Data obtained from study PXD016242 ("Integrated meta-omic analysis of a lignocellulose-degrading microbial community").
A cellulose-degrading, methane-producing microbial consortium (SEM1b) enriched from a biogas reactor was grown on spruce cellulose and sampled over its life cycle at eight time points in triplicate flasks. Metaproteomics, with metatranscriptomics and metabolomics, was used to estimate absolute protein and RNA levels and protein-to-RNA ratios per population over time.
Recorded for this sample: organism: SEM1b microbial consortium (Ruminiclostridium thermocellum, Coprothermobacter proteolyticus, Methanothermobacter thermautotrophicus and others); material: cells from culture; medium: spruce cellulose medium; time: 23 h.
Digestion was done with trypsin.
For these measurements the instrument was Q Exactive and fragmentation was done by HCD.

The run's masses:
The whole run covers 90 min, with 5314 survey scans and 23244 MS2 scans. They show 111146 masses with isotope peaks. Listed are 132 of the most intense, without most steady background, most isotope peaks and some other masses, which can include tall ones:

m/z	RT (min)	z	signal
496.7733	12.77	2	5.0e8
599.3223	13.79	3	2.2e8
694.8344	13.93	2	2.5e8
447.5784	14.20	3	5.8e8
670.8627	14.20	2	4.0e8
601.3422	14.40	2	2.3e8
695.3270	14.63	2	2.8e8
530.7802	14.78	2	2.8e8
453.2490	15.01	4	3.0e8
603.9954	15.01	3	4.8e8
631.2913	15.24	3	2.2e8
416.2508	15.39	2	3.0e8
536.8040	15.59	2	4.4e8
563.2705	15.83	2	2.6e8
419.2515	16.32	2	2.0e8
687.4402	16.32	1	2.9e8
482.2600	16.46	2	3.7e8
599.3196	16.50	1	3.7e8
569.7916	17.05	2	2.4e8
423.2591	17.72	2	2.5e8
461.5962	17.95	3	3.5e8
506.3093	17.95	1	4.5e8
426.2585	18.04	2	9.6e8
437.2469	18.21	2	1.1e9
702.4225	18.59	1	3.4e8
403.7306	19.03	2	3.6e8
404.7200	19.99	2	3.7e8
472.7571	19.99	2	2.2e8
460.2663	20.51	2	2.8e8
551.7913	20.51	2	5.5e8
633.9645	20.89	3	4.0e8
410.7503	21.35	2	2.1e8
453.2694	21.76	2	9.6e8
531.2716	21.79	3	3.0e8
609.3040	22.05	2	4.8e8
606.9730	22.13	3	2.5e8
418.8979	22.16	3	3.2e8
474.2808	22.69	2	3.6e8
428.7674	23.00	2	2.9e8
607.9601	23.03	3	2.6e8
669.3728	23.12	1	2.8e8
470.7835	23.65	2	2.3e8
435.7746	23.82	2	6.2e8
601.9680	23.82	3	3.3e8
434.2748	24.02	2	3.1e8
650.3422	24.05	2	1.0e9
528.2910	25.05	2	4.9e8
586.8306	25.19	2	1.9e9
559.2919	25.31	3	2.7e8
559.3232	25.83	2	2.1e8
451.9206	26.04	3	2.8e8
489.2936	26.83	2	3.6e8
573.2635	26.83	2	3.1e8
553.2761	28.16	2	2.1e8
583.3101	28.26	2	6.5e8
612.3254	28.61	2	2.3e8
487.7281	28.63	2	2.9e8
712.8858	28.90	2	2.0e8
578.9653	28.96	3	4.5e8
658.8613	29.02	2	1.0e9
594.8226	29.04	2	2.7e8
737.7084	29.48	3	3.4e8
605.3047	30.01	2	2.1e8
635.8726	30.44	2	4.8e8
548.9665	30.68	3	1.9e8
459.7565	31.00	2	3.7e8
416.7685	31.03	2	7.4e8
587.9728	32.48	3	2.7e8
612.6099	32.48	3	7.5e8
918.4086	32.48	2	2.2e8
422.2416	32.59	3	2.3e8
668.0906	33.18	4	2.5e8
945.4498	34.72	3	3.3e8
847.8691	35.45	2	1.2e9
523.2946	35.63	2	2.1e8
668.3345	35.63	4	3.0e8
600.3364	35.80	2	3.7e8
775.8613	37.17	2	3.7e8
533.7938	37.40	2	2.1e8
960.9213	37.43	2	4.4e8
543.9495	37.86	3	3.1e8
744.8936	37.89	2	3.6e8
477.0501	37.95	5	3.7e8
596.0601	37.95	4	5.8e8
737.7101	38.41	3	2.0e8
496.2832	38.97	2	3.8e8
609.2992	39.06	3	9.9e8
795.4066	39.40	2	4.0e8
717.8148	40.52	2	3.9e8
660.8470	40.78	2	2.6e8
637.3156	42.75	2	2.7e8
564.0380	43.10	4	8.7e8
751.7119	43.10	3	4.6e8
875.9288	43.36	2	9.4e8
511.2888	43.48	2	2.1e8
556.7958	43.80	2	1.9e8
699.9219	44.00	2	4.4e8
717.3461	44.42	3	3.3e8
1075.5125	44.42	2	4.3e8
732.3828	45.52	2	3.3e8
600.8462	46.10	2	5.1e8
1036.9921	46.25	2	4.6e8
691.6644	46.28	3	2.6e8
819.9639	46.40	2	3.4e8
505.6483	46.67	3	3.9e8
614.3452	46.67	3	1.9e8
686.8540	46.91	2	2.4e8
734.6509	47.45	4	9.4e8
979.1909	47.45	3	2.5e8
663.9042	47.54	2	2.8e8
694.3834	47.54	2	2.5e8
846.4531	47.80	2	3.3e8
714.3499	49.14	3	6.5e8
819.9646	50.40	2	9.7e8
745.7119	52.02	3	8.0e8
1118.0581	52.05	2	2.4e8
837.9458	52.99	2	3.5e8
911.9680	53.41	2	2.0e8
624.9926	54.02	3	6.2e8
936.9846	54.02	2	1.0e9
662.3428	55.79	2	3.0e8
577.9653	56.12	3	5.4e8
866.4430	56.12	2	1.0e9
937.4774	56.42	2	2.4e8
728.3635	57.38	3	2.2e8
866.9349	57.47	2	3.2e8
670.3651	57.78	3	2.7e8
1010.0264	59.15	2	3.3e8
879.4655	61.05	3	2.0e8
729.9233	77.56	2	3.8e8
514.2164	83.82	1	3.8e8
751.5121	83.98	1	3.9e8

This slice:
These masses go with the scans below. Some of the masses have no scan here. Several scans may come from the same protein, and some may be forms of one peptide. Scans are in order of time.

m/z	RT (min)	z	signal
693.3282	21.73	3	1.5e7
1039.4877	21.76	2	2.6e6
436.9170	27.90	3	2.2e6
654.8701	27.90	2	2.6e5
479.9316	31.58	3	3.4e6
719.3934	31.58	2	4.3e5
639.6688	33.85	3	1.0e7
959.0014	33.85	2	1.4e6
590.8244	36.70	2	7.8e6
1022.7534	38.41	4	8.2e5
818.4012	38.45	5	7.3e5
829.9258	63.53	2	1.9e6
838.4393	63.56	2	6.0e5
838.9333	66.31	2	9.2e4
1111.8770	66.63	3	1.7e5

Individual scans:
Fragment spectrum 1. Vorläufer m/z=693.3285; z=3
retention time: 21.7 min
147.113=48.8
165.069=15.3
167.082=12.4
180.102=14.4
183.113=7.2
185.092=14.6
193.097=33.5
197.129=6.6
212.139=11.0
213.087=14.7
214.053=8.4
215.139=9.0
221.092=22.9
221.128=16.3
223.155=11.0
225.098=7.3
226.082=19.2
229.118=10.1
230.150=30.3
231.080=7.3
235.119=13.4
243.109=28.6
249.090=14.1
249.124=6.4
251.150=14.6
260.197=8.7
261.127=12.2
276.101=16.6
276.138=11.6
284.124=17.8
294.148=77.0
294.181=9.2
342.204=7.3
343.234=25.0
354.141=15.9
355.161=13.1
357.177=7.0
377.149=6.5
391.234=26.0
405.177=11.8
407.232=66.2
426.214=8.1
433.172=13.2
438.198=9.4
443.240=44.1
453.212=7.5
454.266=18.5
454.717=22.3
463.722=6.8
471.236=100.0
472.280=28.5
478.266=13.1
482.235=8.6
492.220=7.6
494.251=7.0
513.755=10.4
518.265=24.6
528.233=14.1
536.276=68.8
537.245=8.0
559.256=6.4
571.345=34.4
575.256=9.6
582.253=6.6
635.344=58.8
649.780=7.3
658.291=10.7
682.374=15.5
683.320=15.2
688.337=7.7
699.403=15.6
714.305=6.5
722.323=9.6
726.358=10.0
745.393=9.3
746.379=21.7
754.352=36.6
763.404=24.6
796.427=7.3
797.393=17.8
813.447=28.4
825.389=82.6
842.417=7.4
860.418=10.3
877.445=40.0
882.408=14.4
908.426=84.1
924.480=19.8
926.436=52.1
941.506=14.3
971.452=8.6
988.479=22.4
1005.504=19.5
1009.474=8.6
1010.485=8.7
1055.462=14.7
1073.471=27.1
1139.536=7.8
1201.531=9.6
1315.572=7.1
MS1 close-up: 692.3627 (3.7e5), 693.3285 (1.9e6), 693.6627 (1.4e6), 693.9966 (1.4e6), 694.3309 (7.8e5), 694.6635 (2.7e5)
Assignment: GYIHPDAATM(+15.99)QNQVELM(+15.99)K (99%)
Protein: Extracellular solute-binding protein family 1 (Cst_c26520, L7VS50, Thermoclostridium stercorarium)
Explained peaks: y1 (147.113), internal PD-CO (185.092), a2 (193.097), internal PD (213.087), b2 (221.092), internal IH-CO (223.155), internal VE (229.118), y2-CH4SO (230.150), internal TM(+15.99)-H2O (231.080), internal HP (235.119), internal QN (243.109), internal TM(+15.99) (249.090), internal IH (251.150), internal LM(+15.99) (261.127), internal M(+15.99)Q (276.101), y2-H2O (276.138), internal PDA (284.124), y2 (294.148), internal VEL (342.204), y3-CH4SO (343.234), internal PDAA (355.161), internal QVE (357.177), internal TM(+15.99)Q (377.149), y3 (407.232), a4 (443.240), b9-H2O++ (454.717), b9++ (463.722), b4 (471.236), y4-CH4SO (472.280), y8-H2O++ (494.251), y4-H2O (518.265), b10-H2O++ (528.233), y4 (536.276), b10++ (537.245), y5-CH4SO (571.345), y5 (635.344), b12-NH3++ (649.780), b12++ (658.291), b6 (683.320), y6-CH4SO (699.403), b13++ (722.323), a7 (726.358), y6-H2O (745.393), y6-NH3 (746.379), b7 (754.352), y6 (763.404), a8 (797.393), y7-CH4SO (813.447), b8 (825.389), y7-NH3 (860.418), y7 (877.445), b9-H2O (908.426), b9 (926.436), y8-CH4SO (941.506), y8-NH3 (988.479), y8 (1005.504), b10-CH4SO (1009.474), b10-CH4SO M+1 (1010.485), b10-H2O (1055.462), b10 (1073.471), b11 (1201.531), b12 (1315.572)

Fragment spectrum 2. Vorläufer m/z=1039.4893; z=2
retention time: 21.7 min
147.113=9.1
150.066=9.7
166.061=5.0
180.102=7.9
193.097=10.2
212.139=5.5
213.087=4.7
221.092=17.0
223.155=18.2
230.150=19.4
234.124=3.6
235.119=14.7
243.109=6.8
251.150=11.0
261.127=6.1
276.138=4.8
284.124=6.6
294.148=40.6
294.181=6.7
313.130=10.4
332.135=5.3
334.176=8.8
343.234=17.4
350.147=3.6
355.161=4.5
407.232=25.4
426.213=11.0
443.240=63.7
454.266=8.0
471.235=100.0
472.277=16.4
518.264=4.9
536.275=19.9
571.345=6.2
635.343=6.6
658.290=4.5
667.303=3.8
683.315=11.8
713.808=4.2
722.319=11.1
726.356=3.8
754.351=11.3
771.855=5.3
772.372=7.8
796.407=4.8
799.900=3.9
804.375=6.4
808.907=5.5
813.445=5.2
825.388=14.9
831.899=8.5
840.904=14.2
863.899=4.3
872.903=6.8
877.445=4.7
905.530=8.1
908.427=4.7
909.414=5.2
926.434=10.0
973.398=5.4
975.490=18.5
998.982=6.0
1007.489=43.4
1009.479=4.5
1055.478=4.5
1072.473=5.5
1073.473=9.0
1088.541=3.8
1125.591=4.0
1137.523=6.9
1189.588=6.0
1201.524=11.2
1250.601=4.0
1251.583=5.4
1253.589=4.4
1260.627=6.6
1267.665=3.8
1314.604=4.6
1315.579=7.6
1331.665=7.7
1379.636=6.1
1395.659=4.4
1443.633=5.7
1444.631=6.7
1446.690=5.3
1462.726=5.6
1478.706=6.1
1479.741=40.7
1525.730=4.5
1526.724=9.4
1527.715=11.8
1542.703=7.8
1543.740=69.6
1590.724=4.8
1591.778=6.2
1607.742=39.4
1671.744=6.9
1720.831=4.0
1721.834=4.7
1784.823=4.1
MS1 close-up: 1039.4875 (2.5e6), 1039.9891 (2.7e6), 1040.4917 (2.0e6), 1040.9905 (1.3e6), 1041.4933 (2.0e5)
The same neutral mass as scan 1, in a different charge state and at about the same time. The peaks in common include that scan's b12++, b13++, y1, y2, y3, y4, y5 and y7.
Assignment: GYIHPDAATM(+15.99)QNQVELM(+15.99)K (99%)
Protein: Extracellular solute-binding protein family 1 (Cst_c26520, L7VS50, Thermoclostridium stercorarium)
Explained peaks: y1 (147.113), a2 (193.097), internal PD (213.087), b2 (221.092), internal IH-CO (223.155), y2-CH4SO (230.150), internal HP (235.119), internal QN (243.109), internal IH (251.150), internal LM(+15.99) (261.127), y2-H2O (276.138), internal PDA (284.124), y2 (294.148), b3 (334.176), y3-CH4SO (343.234), internal HPD (350.147), internal PDAA (355.161), y3 (407.232), a4 (443.240), b4 (471.235), y4-CH4SO (472.277), y4-H2O (518.264), y4 (536.275), y5-CH4SO (571.345), y5 (635.343), b12++ (658.290), b6 (683.315), b13-NH3++ (713.808), b13++ (722.319), a7 (726.356), b7 (754.351), b14++ (771.855), y14-CH4SO++ (772.372), y14++ (804.375), y7-CH4SO (813.445), b8 (825.388), y15-CH4SO++ (840.904), y15-H2O++ (863.899), y15++ (872.903), y7 (877.445), b9-H2O (908.427), b9 (926.434), precursor-CH4SO++ (1007.489), b10-CH4SO (1009.479), b10 (1073.473), y9-CH4SO (1088.541), y10-CH4SO (1189.588), b11 (1201.524), b12-CH4SO (1251.583), y10 (1253.589), y11-CH4SO (1260.627), b12 (1315.579), y12-CH4SO (1331.665), b13-CH4SO (1379.636), y12 (1395.659), b13 (1443.633), b13 M+1 (1444.631), y13-CH4SO (1446.690), b14-CH4SO (1478.706), b14 (1542.703), y14-CH4SO (1543.740), y14-NH3 (1590.724), y14 (1607.742), b15 (1671.744), b16-CH4SO (1720.831), b16-CH4SO M+1 (1721.834), b16 (1784.823)

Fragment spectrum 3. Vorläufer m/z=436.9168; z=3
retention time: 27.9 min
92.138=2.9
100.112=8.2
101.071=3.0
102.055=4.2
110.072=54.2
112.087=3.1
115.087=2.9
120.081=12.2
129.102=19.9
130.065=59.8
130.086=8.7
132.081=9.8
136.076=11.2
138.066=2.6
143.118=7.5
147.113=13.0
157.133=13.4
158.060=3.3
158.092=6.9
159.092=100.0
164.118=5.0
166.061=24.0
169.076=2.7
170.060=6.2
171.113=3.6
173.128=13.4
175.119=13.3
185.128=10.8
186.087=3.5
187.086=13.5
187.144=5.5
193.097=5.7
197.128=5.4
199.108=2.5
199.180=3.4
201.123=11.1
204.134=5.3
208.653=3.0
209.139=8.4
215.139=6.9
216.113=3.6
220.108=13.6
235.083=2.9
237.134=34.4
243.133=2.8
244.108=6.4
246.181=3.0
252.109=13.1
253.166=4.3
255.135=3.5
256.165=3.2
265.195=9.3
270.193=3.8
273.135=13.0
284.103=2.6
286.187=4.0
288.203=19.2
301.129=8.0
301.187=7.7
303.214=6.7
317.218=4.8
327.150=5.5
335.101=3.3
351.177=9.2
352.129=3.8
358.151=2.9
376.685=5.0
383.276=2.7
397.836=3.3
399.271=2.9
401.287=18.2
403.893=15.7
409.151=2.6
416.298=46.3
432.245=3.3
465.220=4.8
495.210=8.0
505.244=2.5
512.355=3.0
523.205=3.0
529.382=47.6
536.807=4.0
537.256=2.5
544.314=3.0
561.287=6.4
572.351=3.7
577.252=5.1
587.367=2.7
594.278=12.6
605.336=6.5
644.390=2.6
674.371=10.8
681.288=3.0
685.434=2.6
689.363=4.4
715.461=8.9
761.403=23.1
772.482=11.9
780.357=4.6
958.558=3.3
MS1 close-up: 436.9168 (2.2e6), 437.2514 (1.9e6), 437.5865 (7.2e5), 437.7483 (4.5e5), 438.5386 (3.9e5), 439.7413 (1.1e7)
Assignment: VHNWGWLLRK (99%)
Protein: Extracellular solute-binding protein family 1 (Cst_c26520, L7VS50, Thermoclostridium stercorarium)
Explained peaks: imm(H) (110.072), imm(R-NH3) (112.087), y1-H2O (129.102), y1-NH3 (130.086), y1 (147.113), imm(W) (159.092), y3++ (208.653), a2 (209.139), internal WG-CO (216.113), b2 (237.134), internal WG (244.108), internal HN (252.109), y4++ (265.195), internal LR (270.193), internal NW-CO (273.135), y2-NH3 (286.187), internal NW (301.129), y2 (303.214), b3 (351.177), internal NWG (358.151), internal LLR (383.276), y3-NH3 (399.271), y9+++ (403.893), y3 (416.298), internal HNWG (495.210), y4-NH3 (512.355), y4 (529.382), y8++ (536.807), b4 (537.256), b5-NH3 (577.252), b5 (594.278), y9++ (605.336), y5 (715.461), y6 (772.482), b6 (780.357), y7 (958.558)

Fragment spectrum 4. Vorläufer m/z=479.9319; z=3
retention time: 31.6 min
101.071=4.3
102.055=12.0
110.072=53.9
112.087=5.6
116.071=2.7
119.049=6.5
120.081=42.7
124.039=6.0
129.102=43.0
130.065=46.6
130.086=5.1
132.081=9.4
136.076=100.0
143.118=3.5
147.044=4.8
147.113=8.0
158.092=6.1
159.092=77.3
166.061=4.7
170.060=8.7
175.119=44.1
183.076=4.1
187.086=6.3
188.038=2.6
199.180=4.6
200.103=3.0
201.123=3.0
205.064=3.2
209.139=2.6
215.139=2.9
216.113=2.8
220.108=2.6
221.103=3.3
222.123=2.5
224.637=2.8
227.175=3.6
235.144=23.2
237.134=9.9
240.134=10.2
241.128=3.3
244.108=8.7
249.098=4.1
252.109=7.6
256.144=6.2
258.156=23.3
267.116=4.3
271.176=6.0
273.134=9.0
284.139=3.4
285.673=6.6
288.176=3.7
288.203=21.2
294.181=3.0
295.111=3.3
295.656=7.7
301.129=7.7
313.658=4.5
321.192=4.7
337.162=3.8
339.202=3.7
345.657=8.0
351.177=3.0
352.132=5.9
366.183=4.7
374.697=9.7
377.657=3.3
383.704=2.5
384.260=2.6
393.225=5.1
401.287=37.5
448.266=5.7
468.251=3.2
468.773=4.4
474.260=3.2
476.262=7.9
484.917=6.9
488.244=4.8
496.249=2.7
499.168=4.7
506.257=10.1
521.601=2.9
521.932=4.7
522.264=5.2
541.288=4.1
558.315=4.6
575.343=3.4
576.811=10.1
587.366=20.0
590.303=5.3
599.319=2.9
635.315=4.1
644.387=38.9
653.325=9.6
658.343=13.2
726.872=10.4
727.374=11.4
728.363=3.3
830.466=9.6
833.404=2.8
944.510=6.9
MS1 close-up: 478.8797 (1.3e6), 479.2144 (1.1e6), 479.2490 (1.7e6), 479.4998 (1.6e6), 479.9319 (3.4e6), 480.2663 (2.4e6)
Assignment: EKVHNWGWLLR (99%)
Protein: Extracellular solute-binding protein family 1 (Cst_c26520, L7VS50, Thermoclostridium stercorarium)
Explained peaks: a1 (102.055), imm(H) (110.072), imm(R-NH3) (112.087), y1-NH3 (158.092), imm(W) (159.092), y1 (175.119), b2-H2O (240.134), y2-NH3 (271.176), y4-NH3++ (285.673), y2 (288.203), b5-H2O++ (295.656), b3-H2O (339.202), internal VHN (351.177), y3-NH3 (384.260), y3 (401.287), b4-H2O (476.262), y8++ (541.288), y4 (587.366), b5-H2O (590.303), y5 (644.387), y6 (830.466), b7-H2O (833.404), y7 (944.510)
Further peaks fit a co-eluting peptide: M(+15.99)FGM(+15.99)PWFTETR [z=3] - b2 (295.111), b3 (352.132), b4 (499.168), y4 (506.257), y5 (653.325)

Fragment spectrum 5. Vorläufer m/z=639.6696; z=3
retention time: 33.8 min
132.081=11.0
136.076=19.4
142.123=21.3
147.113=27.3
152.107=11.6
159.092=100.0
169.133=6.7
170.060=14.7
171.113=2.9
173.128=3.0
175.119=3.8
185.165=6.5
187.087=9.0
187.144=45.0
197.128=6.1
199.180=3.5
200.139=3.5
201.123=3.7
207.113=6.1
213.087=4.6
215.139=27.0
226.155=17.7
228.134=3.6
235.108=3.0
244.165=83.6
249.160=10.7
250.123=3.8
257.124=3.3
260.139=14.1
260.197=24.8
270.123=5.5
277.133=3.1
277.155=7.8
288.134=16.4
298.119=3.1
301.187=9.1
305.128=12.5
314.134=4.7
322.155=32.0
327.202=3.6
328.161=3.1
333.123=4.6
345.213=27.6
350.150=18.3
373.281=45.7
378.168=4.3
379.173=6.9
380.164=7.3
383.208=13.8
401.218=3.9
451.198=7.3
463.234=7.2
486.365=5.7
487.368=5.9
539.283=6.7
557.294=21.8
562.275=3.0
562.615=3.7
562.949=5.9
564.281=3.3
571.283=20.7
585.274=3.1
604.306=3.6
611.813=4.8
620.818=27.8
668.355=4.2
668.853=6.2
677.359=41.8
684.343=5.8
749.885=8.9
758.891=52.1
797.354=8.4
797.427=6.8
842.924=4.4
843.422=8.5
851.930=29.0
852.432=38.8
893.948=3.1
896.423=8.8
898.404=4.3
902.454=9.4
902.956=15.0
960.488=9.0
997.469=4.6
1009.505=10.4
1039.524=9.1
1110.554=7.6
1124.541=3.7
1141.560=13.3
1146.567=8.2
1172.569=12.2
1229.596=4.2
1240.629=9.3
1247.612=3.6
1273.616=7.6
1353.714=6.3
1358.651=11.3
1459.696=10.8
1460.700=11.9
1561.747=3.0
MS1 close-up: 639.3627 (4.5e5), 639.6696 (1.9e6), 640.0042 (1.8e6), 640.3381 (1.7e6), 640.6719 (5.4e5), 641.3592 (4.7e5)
Assignment: LTWYLVGNRQEPDTPK (99%)
Protein: Extracellular solute-binding protein family 1 (Cst_c26520, L7VS50, Thermoclostridium stercorarium)
Explained peaks: imm(Y) (136.076), y1 (147.113), imm(W) (159.092), a2 (187.144), b2-H2O (197.128), internal PD (213.087), b2 (215.139), y2-H2O (226.155), y2 (244.165), internal YL-CO (249.160), internal TW-CO (260.139), internal TW-H2O (270.123), internal YL (277.155), internal TW (288.134), internal PDT (314.134), internal WY-CO (322.155), y3-H2O (327.202), y3 (345.213), internal WY (350.150), b3-H2O (383.208), b3 (401.218), internal TWY (451.198), internal WYL (463.234), y5-H2O (539.283), y5 (557.294), y10-H2O++ (562.275), b4 (564.281), y10++ (571.283), y11-H2O++ (611.813), y11++ (620.818), y12-H2O++ (668.355), y12-H2O++ M+1 (668.853), b5 (677.359), y13-H2O++ (749.885), y13++ (758.891), y14-H2O++ (842.924), y14-NH3++ (843.422), y14++ (851.930), y14++ M+1 (852.432), y15-NH3++ (893.948), y15++ (902.454), y15++ M+1 (902.956), y10-NH3 (1124.541), y10 (1141.560), y11 (1240.629), y12 (1353.714)

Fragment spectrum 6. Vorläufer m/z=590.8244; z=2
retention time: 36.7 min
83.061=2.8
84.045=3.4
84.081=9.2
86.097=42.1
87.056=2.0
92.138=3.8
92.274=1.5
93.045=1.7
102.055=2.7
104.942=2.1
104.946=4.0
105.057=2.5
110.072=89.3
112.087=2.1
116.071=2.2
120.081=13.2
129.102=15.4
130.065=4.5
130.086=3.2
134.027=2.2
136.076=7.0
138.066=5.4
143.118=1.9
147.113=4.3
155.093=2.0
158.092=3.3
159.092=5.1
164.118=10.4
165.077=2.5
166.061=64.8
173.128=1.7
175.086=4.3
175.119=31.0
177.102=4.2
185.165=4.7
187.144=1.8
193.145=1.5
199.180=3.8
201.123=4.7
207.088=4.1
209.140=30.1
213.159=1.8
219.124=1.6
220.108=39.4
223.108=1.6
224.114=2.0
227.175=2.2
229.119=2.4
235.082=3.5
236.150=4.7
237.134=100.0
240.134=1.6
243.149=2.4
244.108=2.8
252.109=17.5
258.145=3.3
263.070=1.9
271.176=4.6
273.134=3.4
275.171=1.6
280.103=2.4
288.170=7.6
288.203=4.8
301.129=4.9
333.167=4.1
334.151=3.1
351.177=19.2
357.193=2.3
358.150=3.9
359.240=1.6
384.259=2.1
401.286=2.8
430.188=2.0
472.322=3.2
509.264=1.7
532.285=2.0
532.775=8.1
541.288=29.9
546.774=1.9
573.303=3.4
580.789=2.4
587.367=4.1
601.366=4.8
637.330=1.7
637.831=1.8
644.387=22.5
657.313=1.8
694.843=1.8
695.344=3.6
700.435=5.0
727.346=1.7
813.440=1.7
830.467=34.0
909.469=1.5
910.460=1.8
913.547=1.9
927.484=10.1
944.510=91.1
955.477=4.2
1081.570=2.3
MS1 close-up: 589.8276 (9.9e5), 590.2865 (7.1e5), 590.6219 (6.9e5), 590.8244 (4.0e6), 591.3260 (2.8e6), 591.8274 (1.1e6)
Against scan 3, the neutral mass is about 128.09 Da lighter. Recurring here: scan 3's b2 and b3. Shifted by that mass: scan 3's y2 to 175.119 (y1 here), y3 to 288.203 (y2 here), y4 to 401.286 (y3 here), y5 to 587.367 (y4 here), y6 to 644.387 (y5 here).
Assignment: VHNWGWLLR (99%)
Protein: Extracellular solute-binding protein family 1 (Cst_c26520, L7VS50, Thermoclostridium stercorarium)
Explained peaks: imm(L/I) (86.097), imm(N) (87.056), imm(H) (110.072), imm(R-NH3) (112.087), y1-NH3 (158.092), imm(W) (159.092), y1 (175.119), internal LL-CO (199.180), a2 (209.140), b2-H2O (219.124), internal HN-CO (224.114), internal LL (227.175), b2 (237.134), internal WG (244.108), internal HN (252.109), y2-NH3 (271.176), internal NW-CO (273.134), y2 (288.203), internal NW (301.129), b3-H2O (333.167), b3-NH3 (334.151), b3 (351.177), internal GWL (357.193), internal NWG (358.150), y3-NH3 (384.259), y3 (401.286), internal WGW (430.188), y8-NH3++ (532.775), y8++ (541.288), y4 (587.367), y5 (644.387), y6-NH3 (813.440), y6 (830.467), y7-NH3 (927.484), y7 (944.510), y8 (1081.570)

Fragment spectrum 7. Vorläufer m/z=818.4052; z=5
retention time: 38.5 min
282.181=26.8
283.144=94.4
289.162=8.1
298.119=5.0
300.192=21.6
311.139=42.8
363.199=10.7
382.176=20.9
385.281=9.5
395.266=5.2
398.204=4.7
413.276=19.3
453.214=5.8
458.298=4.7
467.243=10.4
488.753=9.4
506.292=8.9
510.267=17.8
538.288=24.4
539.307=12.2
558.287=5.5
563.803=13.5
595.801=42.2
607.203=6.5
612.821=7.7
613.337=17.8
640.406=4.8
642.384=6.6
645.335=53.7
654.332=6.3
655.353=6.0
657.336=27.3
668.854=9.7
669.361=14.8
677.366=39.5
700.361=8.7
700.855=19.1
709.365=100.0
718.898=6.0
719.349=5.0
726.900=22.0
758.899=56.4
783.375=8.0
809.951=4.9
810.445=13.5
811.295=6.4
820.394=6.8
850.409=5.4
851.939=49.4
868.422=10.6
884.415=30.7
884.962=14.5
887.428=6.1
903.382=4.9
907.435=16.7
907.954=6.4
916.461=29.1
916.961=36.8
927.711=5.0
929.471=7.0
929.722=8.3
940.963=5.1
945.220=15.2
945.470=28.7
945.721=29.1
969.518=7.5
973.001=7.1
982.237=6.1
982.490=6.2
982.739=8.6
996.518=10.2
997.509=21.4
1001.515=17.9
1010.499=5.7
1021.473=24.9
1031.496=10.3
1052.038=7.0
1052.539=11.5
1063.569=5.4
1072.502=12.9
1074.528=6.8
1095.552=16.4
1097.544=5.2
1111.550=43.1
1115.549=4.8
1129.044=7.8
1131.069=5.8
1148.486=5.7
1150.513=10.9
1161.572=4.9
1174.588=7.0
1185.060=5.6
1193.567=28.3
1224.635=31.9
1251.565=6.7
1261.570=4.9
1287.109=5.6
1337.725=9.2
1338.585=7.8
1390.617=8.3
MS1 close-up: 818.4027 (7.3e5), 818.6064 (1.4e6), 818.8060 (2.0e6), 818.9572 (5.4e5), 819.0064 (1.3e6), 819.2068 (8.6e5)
Assignment: YFAASQSLKPGKDAEMSATTGIEWVQVDVTRPVM(+15.99)SNR selected as M+2 (95%)
Protein: Extracellular solute-binding protein family 1 (Cst_c26520, L7VS50, Thermoclostridium stercorarium)
Explained peaks: a2 (283.144), y2 (289.162), b2 (311.139), b3 (382.176), internal PGKD (398.204), b4 (453.214), y8++ (488.753), y9-CH4SO++ (506.292), y9++ (538.288), y10-CH4SO++ (563.803), y10++ (595.801), y11-CH4SO++ (613.337), y11++ (645.335), y6-CH4SO (655.353), y12-CH4SO++ (677.366), y12-H2O++ (700.361), y12-NH3++ (700.855), y12++ (709.365), y6 (719.349), y13-CH4SO++ (726.900), y13++ (758.899), b8-H2O (850.409), y14++ (851.939), b8 (868.422), y15-NH3++ (907.954), y15++ (916.461), y15++ M+1 (916.961), y17-CH4SO++ (969.518), y16++ (973.001), b9 (996.518), y17++ (1001.515), y18++ (1052.038), y18++ M+1 (1052.539)

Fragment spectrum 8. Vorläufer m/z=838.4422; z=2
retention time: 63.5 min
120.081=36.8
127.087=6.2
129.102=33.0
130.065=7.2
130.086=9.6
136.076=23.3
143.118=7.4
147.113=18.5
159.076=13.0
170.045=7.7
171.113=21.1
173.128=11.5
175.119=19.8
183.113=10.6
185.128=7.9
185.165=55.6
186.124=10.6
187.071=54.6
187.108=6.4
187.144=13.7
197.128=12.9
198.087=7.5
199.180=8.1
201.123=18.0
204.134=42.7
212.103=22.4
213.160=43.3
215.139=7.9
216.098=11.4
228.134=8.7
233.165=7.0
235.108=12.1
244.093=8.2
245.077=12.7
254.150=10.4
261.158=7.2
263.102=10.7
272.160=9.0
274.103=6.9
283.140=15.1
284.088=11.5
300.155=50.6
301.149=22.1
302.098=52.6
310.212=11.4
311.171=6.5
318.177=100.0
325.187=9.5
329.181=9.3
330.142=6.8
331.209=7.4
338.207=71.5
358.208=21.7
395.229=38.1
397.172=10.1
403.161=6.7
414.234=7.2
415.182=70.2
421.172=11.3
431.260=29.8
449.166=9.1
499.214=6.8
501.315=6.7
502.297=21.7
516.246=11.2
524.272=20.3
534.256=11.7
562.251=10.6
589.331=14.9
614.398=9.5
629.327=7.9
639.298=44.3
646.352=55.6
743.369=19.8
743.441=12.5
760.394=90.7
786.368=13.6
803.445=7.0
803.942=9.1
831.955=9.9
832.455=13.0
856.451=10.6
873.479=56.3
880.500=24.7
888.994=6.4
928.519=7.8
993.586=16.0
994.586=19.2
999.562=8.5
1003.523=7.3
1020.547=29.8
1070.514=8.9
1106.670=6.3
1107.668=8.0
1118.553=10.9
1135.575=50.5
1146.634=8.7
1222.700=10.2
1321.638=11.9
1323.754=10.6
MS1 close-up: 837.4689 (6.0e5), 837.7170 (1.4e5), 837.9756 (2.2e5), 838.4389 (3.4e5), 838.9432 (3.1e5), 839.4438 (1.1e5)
Assignment: QILGEDFLNGSAINGK (99%)
Protein: Extracellular solute-binding protein family 1 (Cst_c26520, L7VS50, Thermoclostridium stercorarium)
Explained peaks: imm(F) (120.081), y1-H2O (129.102), y1-NH3 (130.086), internal LG-CO (143.118), y1 (147.113), internal SA (159.076), internal LG (171.113), internal AI (185.128), y2-H2O (186.124), internal GE (187.071), y2-NH3 (187.108), internal GSA-H2O (198.087), y2 (204.134), internal GSA (216.098), internal LN (228.134), internal FL-CO (233.165), internal DF-CO (235.108), internal ED (245.077), internal SAI-H2O (254.150), internal FL (261.158), internal DF (263.102), internal SAI (272.160), internal GED-H2O (284.088), internal LGE (300.155), y3-NH3 (301.149), internal GED (302.098), y3 (318.177), internal GSAI (329.181), internal NGSA (330.142), b3-NH3 (338.207), b4-NH3 (395.229), y4-NH3 (414.234), internal LGED (415.182), y4 (431.260), internal GEDF (449.166), y5 (502.297), b5-NH3 (524.272), y6 (589.331), y7-NH3 (629.327), b6-NH3 (639.298), y7 (646.352), y8-NH3 (743.369), y8 (760.394), b7-NH3 (786.368), y9-NH3 (856.451), y9 (873.479), y10-NH3 (1003.523), y10 (1020.547), b10-NH3 (1070.514), y11-NH3 (1118.553), y11 (1135.575), y13 (1321.638)

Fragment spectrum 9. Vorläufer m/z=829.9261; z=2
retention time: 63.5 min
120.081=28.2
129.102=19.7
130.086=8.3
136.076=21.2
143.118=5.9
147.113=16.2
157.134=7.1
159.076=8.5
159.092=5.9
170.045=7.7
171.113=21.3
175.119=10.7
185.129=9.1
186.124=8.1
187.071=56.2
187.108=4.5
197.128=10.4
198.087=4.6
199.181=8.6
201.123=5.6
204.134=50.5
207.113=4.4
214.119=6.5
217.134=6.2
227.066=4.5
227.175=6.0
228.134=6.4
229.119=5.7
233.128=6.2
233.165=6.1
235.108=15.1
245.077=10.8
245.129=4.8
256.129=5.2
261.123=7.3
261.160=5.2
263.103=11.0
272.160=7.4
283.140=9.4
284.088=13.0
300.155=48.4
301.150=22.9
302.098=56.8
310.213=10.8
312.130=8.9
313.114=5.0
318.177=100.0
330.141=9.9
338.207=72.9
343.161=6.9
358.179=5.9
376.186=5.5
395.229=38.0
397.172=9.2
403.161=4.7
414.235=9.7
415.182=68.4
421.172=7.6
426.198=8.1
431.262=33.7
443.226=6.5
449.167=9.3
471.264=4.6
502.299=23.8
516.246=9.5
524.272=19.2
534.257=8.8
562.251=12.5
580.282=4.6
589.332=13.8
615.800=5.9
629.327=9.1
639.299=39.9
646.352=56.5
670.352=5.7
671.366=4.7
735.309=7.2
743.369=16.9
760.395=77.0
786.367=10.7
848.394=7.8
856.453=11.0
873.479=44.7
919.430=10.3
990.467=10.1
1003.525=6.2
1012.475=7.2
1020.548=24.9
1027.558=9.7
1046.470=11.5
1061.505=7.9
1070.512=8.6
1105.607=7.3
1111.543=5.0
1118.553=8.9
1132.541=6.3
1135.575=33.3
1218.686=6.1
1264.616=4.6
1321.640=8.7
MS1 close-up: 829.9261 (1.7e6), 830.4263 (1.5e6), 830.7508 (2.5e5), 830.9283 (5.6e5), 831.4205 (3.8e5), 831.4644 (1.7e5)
Against scan 8, the neutral mass is about 17.03 Da lighter. The peaks in common include that scan's y5, y6, y7, y8, y9, y10, y11 and y13.
Assignment: (-17.03)-QILGEDFLNGSAINGK (99%)
Protein: Extracellular solute-binding protein family 1 (Cst_c26520, L7VS50, Thermoclostridium stercorarium)
Explained peaks: imm(F) (120.081), y1-H2O (129.102), y1-NH3 (130.086), internal LG-CO (143.118), y1 (147.113), internal AI-CO (157.134), internal SA (159.076), internal LG (171.113), internal AI (185.129), y2-H2O (186.124), internal GE (187.071), y2-NH3 (187.108), a2 (197.128), internal IL-CO (199.181), y2 (204.134), b2-H2O (207.113), internal ED-H2O (227.066), internal IL (227.175), internal LN (228.134), internal FL-CO (233.165), internal DF-CO (235.108), internal ED (245.077), internal FL (261.160), internal DF (263.103), internal SAI (272.160), internal GED-H2O (284.088), internal LGE (300.155), y3-NH3 (301.150), internal GED (302.098), a3 (310.213), y3 (318.177), internal NGSA (330.141), b3 (338.207), internal DFL (376.186), b4 (395.229), y4-NH3 (414.235), internal LGED (415.182), y4 (431.262), internal GEDF (449.167), y5 (502.299), b5 (524.272), y6 (589.332), y7-NH3 (629.327), b6 (639.299), y7 (646.352), y8-NH3 (743.369), y8 (760.395), b7 (786.367), y9-NH3 (856.453), y9 (873.479), y10-NH3 (1003.525), y10 (1020.548), b10 (1070.512), y11-NH3 (1118.553), y11 (1135.575), y12 (1264.616), y13 (1321.640)

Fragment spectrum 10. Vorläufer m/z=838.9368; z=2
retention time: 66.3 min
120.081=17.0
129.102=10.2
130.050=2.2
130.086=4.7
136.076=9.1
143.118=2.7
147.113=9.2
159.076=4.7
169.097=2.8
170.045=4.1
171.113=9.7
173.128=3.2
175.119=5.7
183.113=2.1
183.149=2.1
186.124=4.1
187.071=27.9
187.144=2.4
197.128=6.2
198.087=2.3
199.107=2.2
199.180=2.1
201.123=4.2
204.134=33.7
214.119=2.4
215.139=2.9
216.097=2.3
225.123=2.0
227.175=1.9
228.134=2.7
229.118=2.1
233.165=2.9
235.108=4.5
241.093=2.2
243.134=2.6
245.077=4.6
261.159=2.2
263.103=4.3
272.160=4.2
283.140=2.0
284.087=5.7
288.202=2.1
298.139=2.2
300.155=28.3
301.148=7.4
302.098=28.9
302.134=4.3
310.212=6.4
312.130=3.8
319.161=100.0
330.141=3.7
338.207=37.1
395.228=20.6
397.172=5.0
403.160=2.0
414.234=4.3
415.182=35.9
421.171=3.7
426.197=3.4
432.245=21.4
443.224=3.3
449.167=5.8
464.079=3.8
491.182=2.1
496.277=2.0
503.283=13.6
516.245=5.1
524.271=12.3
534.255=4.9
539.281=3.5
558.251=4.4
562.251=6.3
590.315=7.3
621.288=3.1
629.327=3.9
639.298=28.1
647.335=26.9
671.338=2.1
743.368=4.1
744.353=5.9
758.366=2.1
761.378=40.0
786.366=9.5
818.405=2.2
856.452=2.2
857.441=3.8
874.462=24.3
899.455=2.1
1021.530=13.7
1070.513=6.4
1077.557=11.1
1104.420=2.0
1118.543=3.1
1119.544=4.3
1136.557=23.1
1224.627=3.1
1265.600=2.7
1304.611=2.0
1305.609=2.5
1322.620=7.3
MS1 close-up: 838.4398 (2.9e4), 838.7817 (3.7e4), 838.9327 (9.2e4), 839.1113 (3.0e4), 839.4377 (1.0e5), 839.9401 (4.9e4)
Against scan 8, this peptide measures about 0.99 Da heavier. Recurring here: that scan's y1 and y2. Moved by the same mass: that scan's y3 to 319.161, y4 to 432.245, y5 to 503.283, y6 to 590.315, y7 to 647.335.
Assignment: QILGEDFLNGSAIN(+0.98)GK (90%)
Protein: Extracellular solute-binding protein family 1 (Cst_c26520, L7VS50, Thermoclostridium stercorarium)
Explained peaks: imm(F) (120.081), y1-H2O (129.102), y1-NH3 (130.086), internal LG-CO (143.118), y1 (147.113), internal SA (159.076), internal LG (171.113), y2-H2O (186.124), internal GE (187.071), internal GSA-H2O (198.087), internal IL-CO (199.180), internal IN(+0.98)-CO (201.123), y2 (204.134), internal GSA (216.097), b2-NH3 (225.123), internal IL (227.175), internal LN (228.134), internal IN(+0.98) (229.118), internal FL-CO (233.165), internal DF-CO (235.108), internal ED (245.077), internal FL (261.159), internal DF (263.103), internal SAI (272.160), internal GED-H2O (284.087), internal LGE (300.155), y3-H2O (301.148), internal GED (302.098), y3-NH3 (302.134), y3 (319.161), internal NGSA (330.141), b3-NH3 (338.207), b4-NH3 (395.228), y4-H2O (414.234), internal LGED (415.182), y4 (432.245), internal GEDF (449.167), y5 (503.283), b5-NH3 (524.271), y6 (590.315), y7-H2O (629.327), b6-NH3 (639.298), y7 (647.335), y8-H2O (743.368), y8-NH3 (744.353), y8 (761.378), b7-NH3 (786.366), y9-H2O (856.452), y9-NH3 (857.441), y9 (874.462), b8-NH3 (899.455), y10 (1021.530), b10-NH3 (1070.513), y11-H2O (1118.543), y11 (1136.557), y12 (1265.600), y13-H2O (1304.611), y13-H2O M+1 (1305.609), y13 (1322.620)

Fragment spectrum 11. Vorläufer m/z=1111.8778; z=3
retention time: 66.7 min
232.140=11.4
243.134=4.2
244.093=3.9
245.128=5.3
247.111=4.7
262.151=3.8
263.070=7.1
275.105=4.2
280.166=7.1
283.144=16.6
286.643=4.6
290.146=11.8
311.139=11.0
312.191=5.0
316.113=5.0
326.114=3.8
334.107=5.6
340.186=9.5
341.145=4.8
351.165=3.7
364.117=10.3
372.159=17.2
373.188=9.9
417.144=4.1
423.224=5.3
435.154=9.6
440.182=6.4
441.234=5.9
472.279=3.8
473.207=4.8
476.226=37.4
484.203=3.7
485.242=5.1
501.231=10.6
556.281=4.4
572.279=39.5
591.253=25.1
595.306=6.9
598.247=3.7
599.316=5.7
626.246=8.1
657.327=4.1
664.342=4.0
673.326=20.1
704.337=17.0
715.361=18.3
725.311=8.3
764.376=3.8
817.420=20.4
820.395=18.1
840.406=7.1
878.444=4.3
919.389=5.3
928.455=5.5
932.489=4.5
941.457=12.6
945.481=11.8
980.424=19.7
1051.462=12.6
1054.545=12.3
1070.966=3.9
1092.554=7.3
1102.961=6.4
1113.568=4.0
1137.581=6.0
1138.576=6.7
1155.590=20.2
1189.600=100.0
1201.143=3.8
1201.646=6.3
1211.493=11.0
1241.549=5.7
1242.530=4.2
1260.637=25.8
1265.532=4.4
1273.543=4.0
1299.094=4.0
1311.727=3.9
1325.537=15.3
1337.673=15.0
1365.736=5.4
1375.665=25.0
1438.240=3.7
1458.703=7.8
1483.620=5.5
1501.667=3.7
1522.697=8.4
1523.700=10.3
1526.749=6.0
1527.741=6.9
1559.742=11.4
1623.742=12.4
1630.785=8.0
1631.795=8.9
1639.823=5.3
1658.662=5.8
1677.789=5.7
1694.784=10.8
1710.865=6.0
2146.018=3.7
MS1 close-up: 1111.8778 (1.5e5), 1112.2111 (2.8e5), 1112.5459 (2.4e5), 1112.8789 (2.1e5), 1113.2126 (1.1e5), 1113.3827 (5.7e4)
Assignment: IIKENEPDIIPLC(+47.98)IATM(+15.99)DAPFQLLDWDR (40%) or something unlisted (60%)
Protein: Extracellular solute-binding protein family 1 (Cst_c26520, L7VS50, Thermoclostridium stercorarium), if the peptide is right
Explained peaks: y2 (290.146), internal M(+15.99)DA (334.107), internal NEP (341.145), internal TM(+15.99)D (364.117), internal PFQ (373.188), internal ATM(+15.99)D (435.154), y3 (476.226), internal KENE (501.231), y4 (591.253), y9++ (595.306), y5 (704.337), y6 (817.420), y7-NH3 (928.455), y7 (945.481), y8 (1092.554), y9 (1189.600), y10 (1260.637), y11 (1375.665), y12-CH4SO (1458.703), y12 (1522.697), y12 M+1 (1523.700), y13-CH4SO (1559.742), y13 (1623.742), y14-CH4SO (1630.785), y14-CH4SO M+1 (1631.795), y14 (1694.784)

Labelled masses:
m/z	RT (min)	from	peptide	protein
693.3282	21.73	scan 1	GYIHPDAATM(+15.99)QNQVELM(+15.99)K	Extracellular solute-binding protein family 1 (L7VS50)
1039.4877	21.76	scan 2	GYIHPDAATM(+15.99)QNQVELM(+15.99)K	Extracellular solute-binding protein family 1 (L7VS50)
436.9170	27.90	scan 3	VHNWGWLLRK	Extracellular solute-binding protein family 1 (L7VS50)
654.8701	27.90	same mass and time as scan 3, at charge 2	VHNWGWLLRK	Extracellular solute-binding protein family 1 (L7VS50)
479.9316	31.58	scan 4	EKVHNWGWLLR	Extracellular solute-binding protein family 1 (L7VS50)
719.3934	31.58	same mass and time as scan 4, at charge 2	EKVHNWGWLLR	Extracellular solute-binding protein family 1 (L7VS50)
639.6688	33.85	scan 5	LTWYLVGNRQEPDTPK	Extracellular solute-binding protein family 1 (L7VS50)
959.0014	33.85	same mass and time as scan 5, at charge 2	LTWYLVGNRQEPDTPK	Extracellular solute-binding protein family 1 (L7VS50)
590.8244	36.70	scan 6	VHNWGWLLR	Extracellular solute-binding protein family 1 (L7VS50)
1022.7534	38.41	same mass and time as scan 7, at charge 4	YFAASQSLKPGKDAEMSATTGIEWVQVDVTRPVM(+15.99)SNR selected as M+2	Extracellular solute-binding protein family 1 (L7VS50)
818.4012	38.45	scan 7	YFAASQSLKPGKDAEMSATTGIEWVQVDVTRPVM(+15.99)SNR selected as M+2	Extracellular solute-binding protein family 1 (L7VS50)
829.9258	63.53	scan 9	(-17.03)-QILGEDFLNGSAINGK	Extracellular solute-binding protein family 1 (L7VS50)
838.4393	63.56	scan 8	QILGEDFLNGSAINGK	Extracellular solute-binding protein family 1 (L7VS50)
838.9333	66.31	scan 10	QILGEDFLNGSAIN(+0.98)GK	Extracellular solute-binding protein family 1 (L7VS50)
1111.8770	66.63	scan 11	IIKENEPDIIPLC(+47.98)IATM(+15.99)DAPFQLLDWDR (only a guess)	Extracellular solute-binding protein family 1 (L7VS50), if the peptide is right

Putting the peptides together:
- Scans 1, 2, 3, 4, 5, 6, 7, 8, 9 and 10: 7 peptides of Extracellular solute-binding protein family 1 (Cst_c26520, L7VS50, Thermoclostridium stercorarium). These scans cover residues 55-70, 148-163, 172-183, 277-294 and 298-334 of its 508 residues. Scan 11 may belong here too.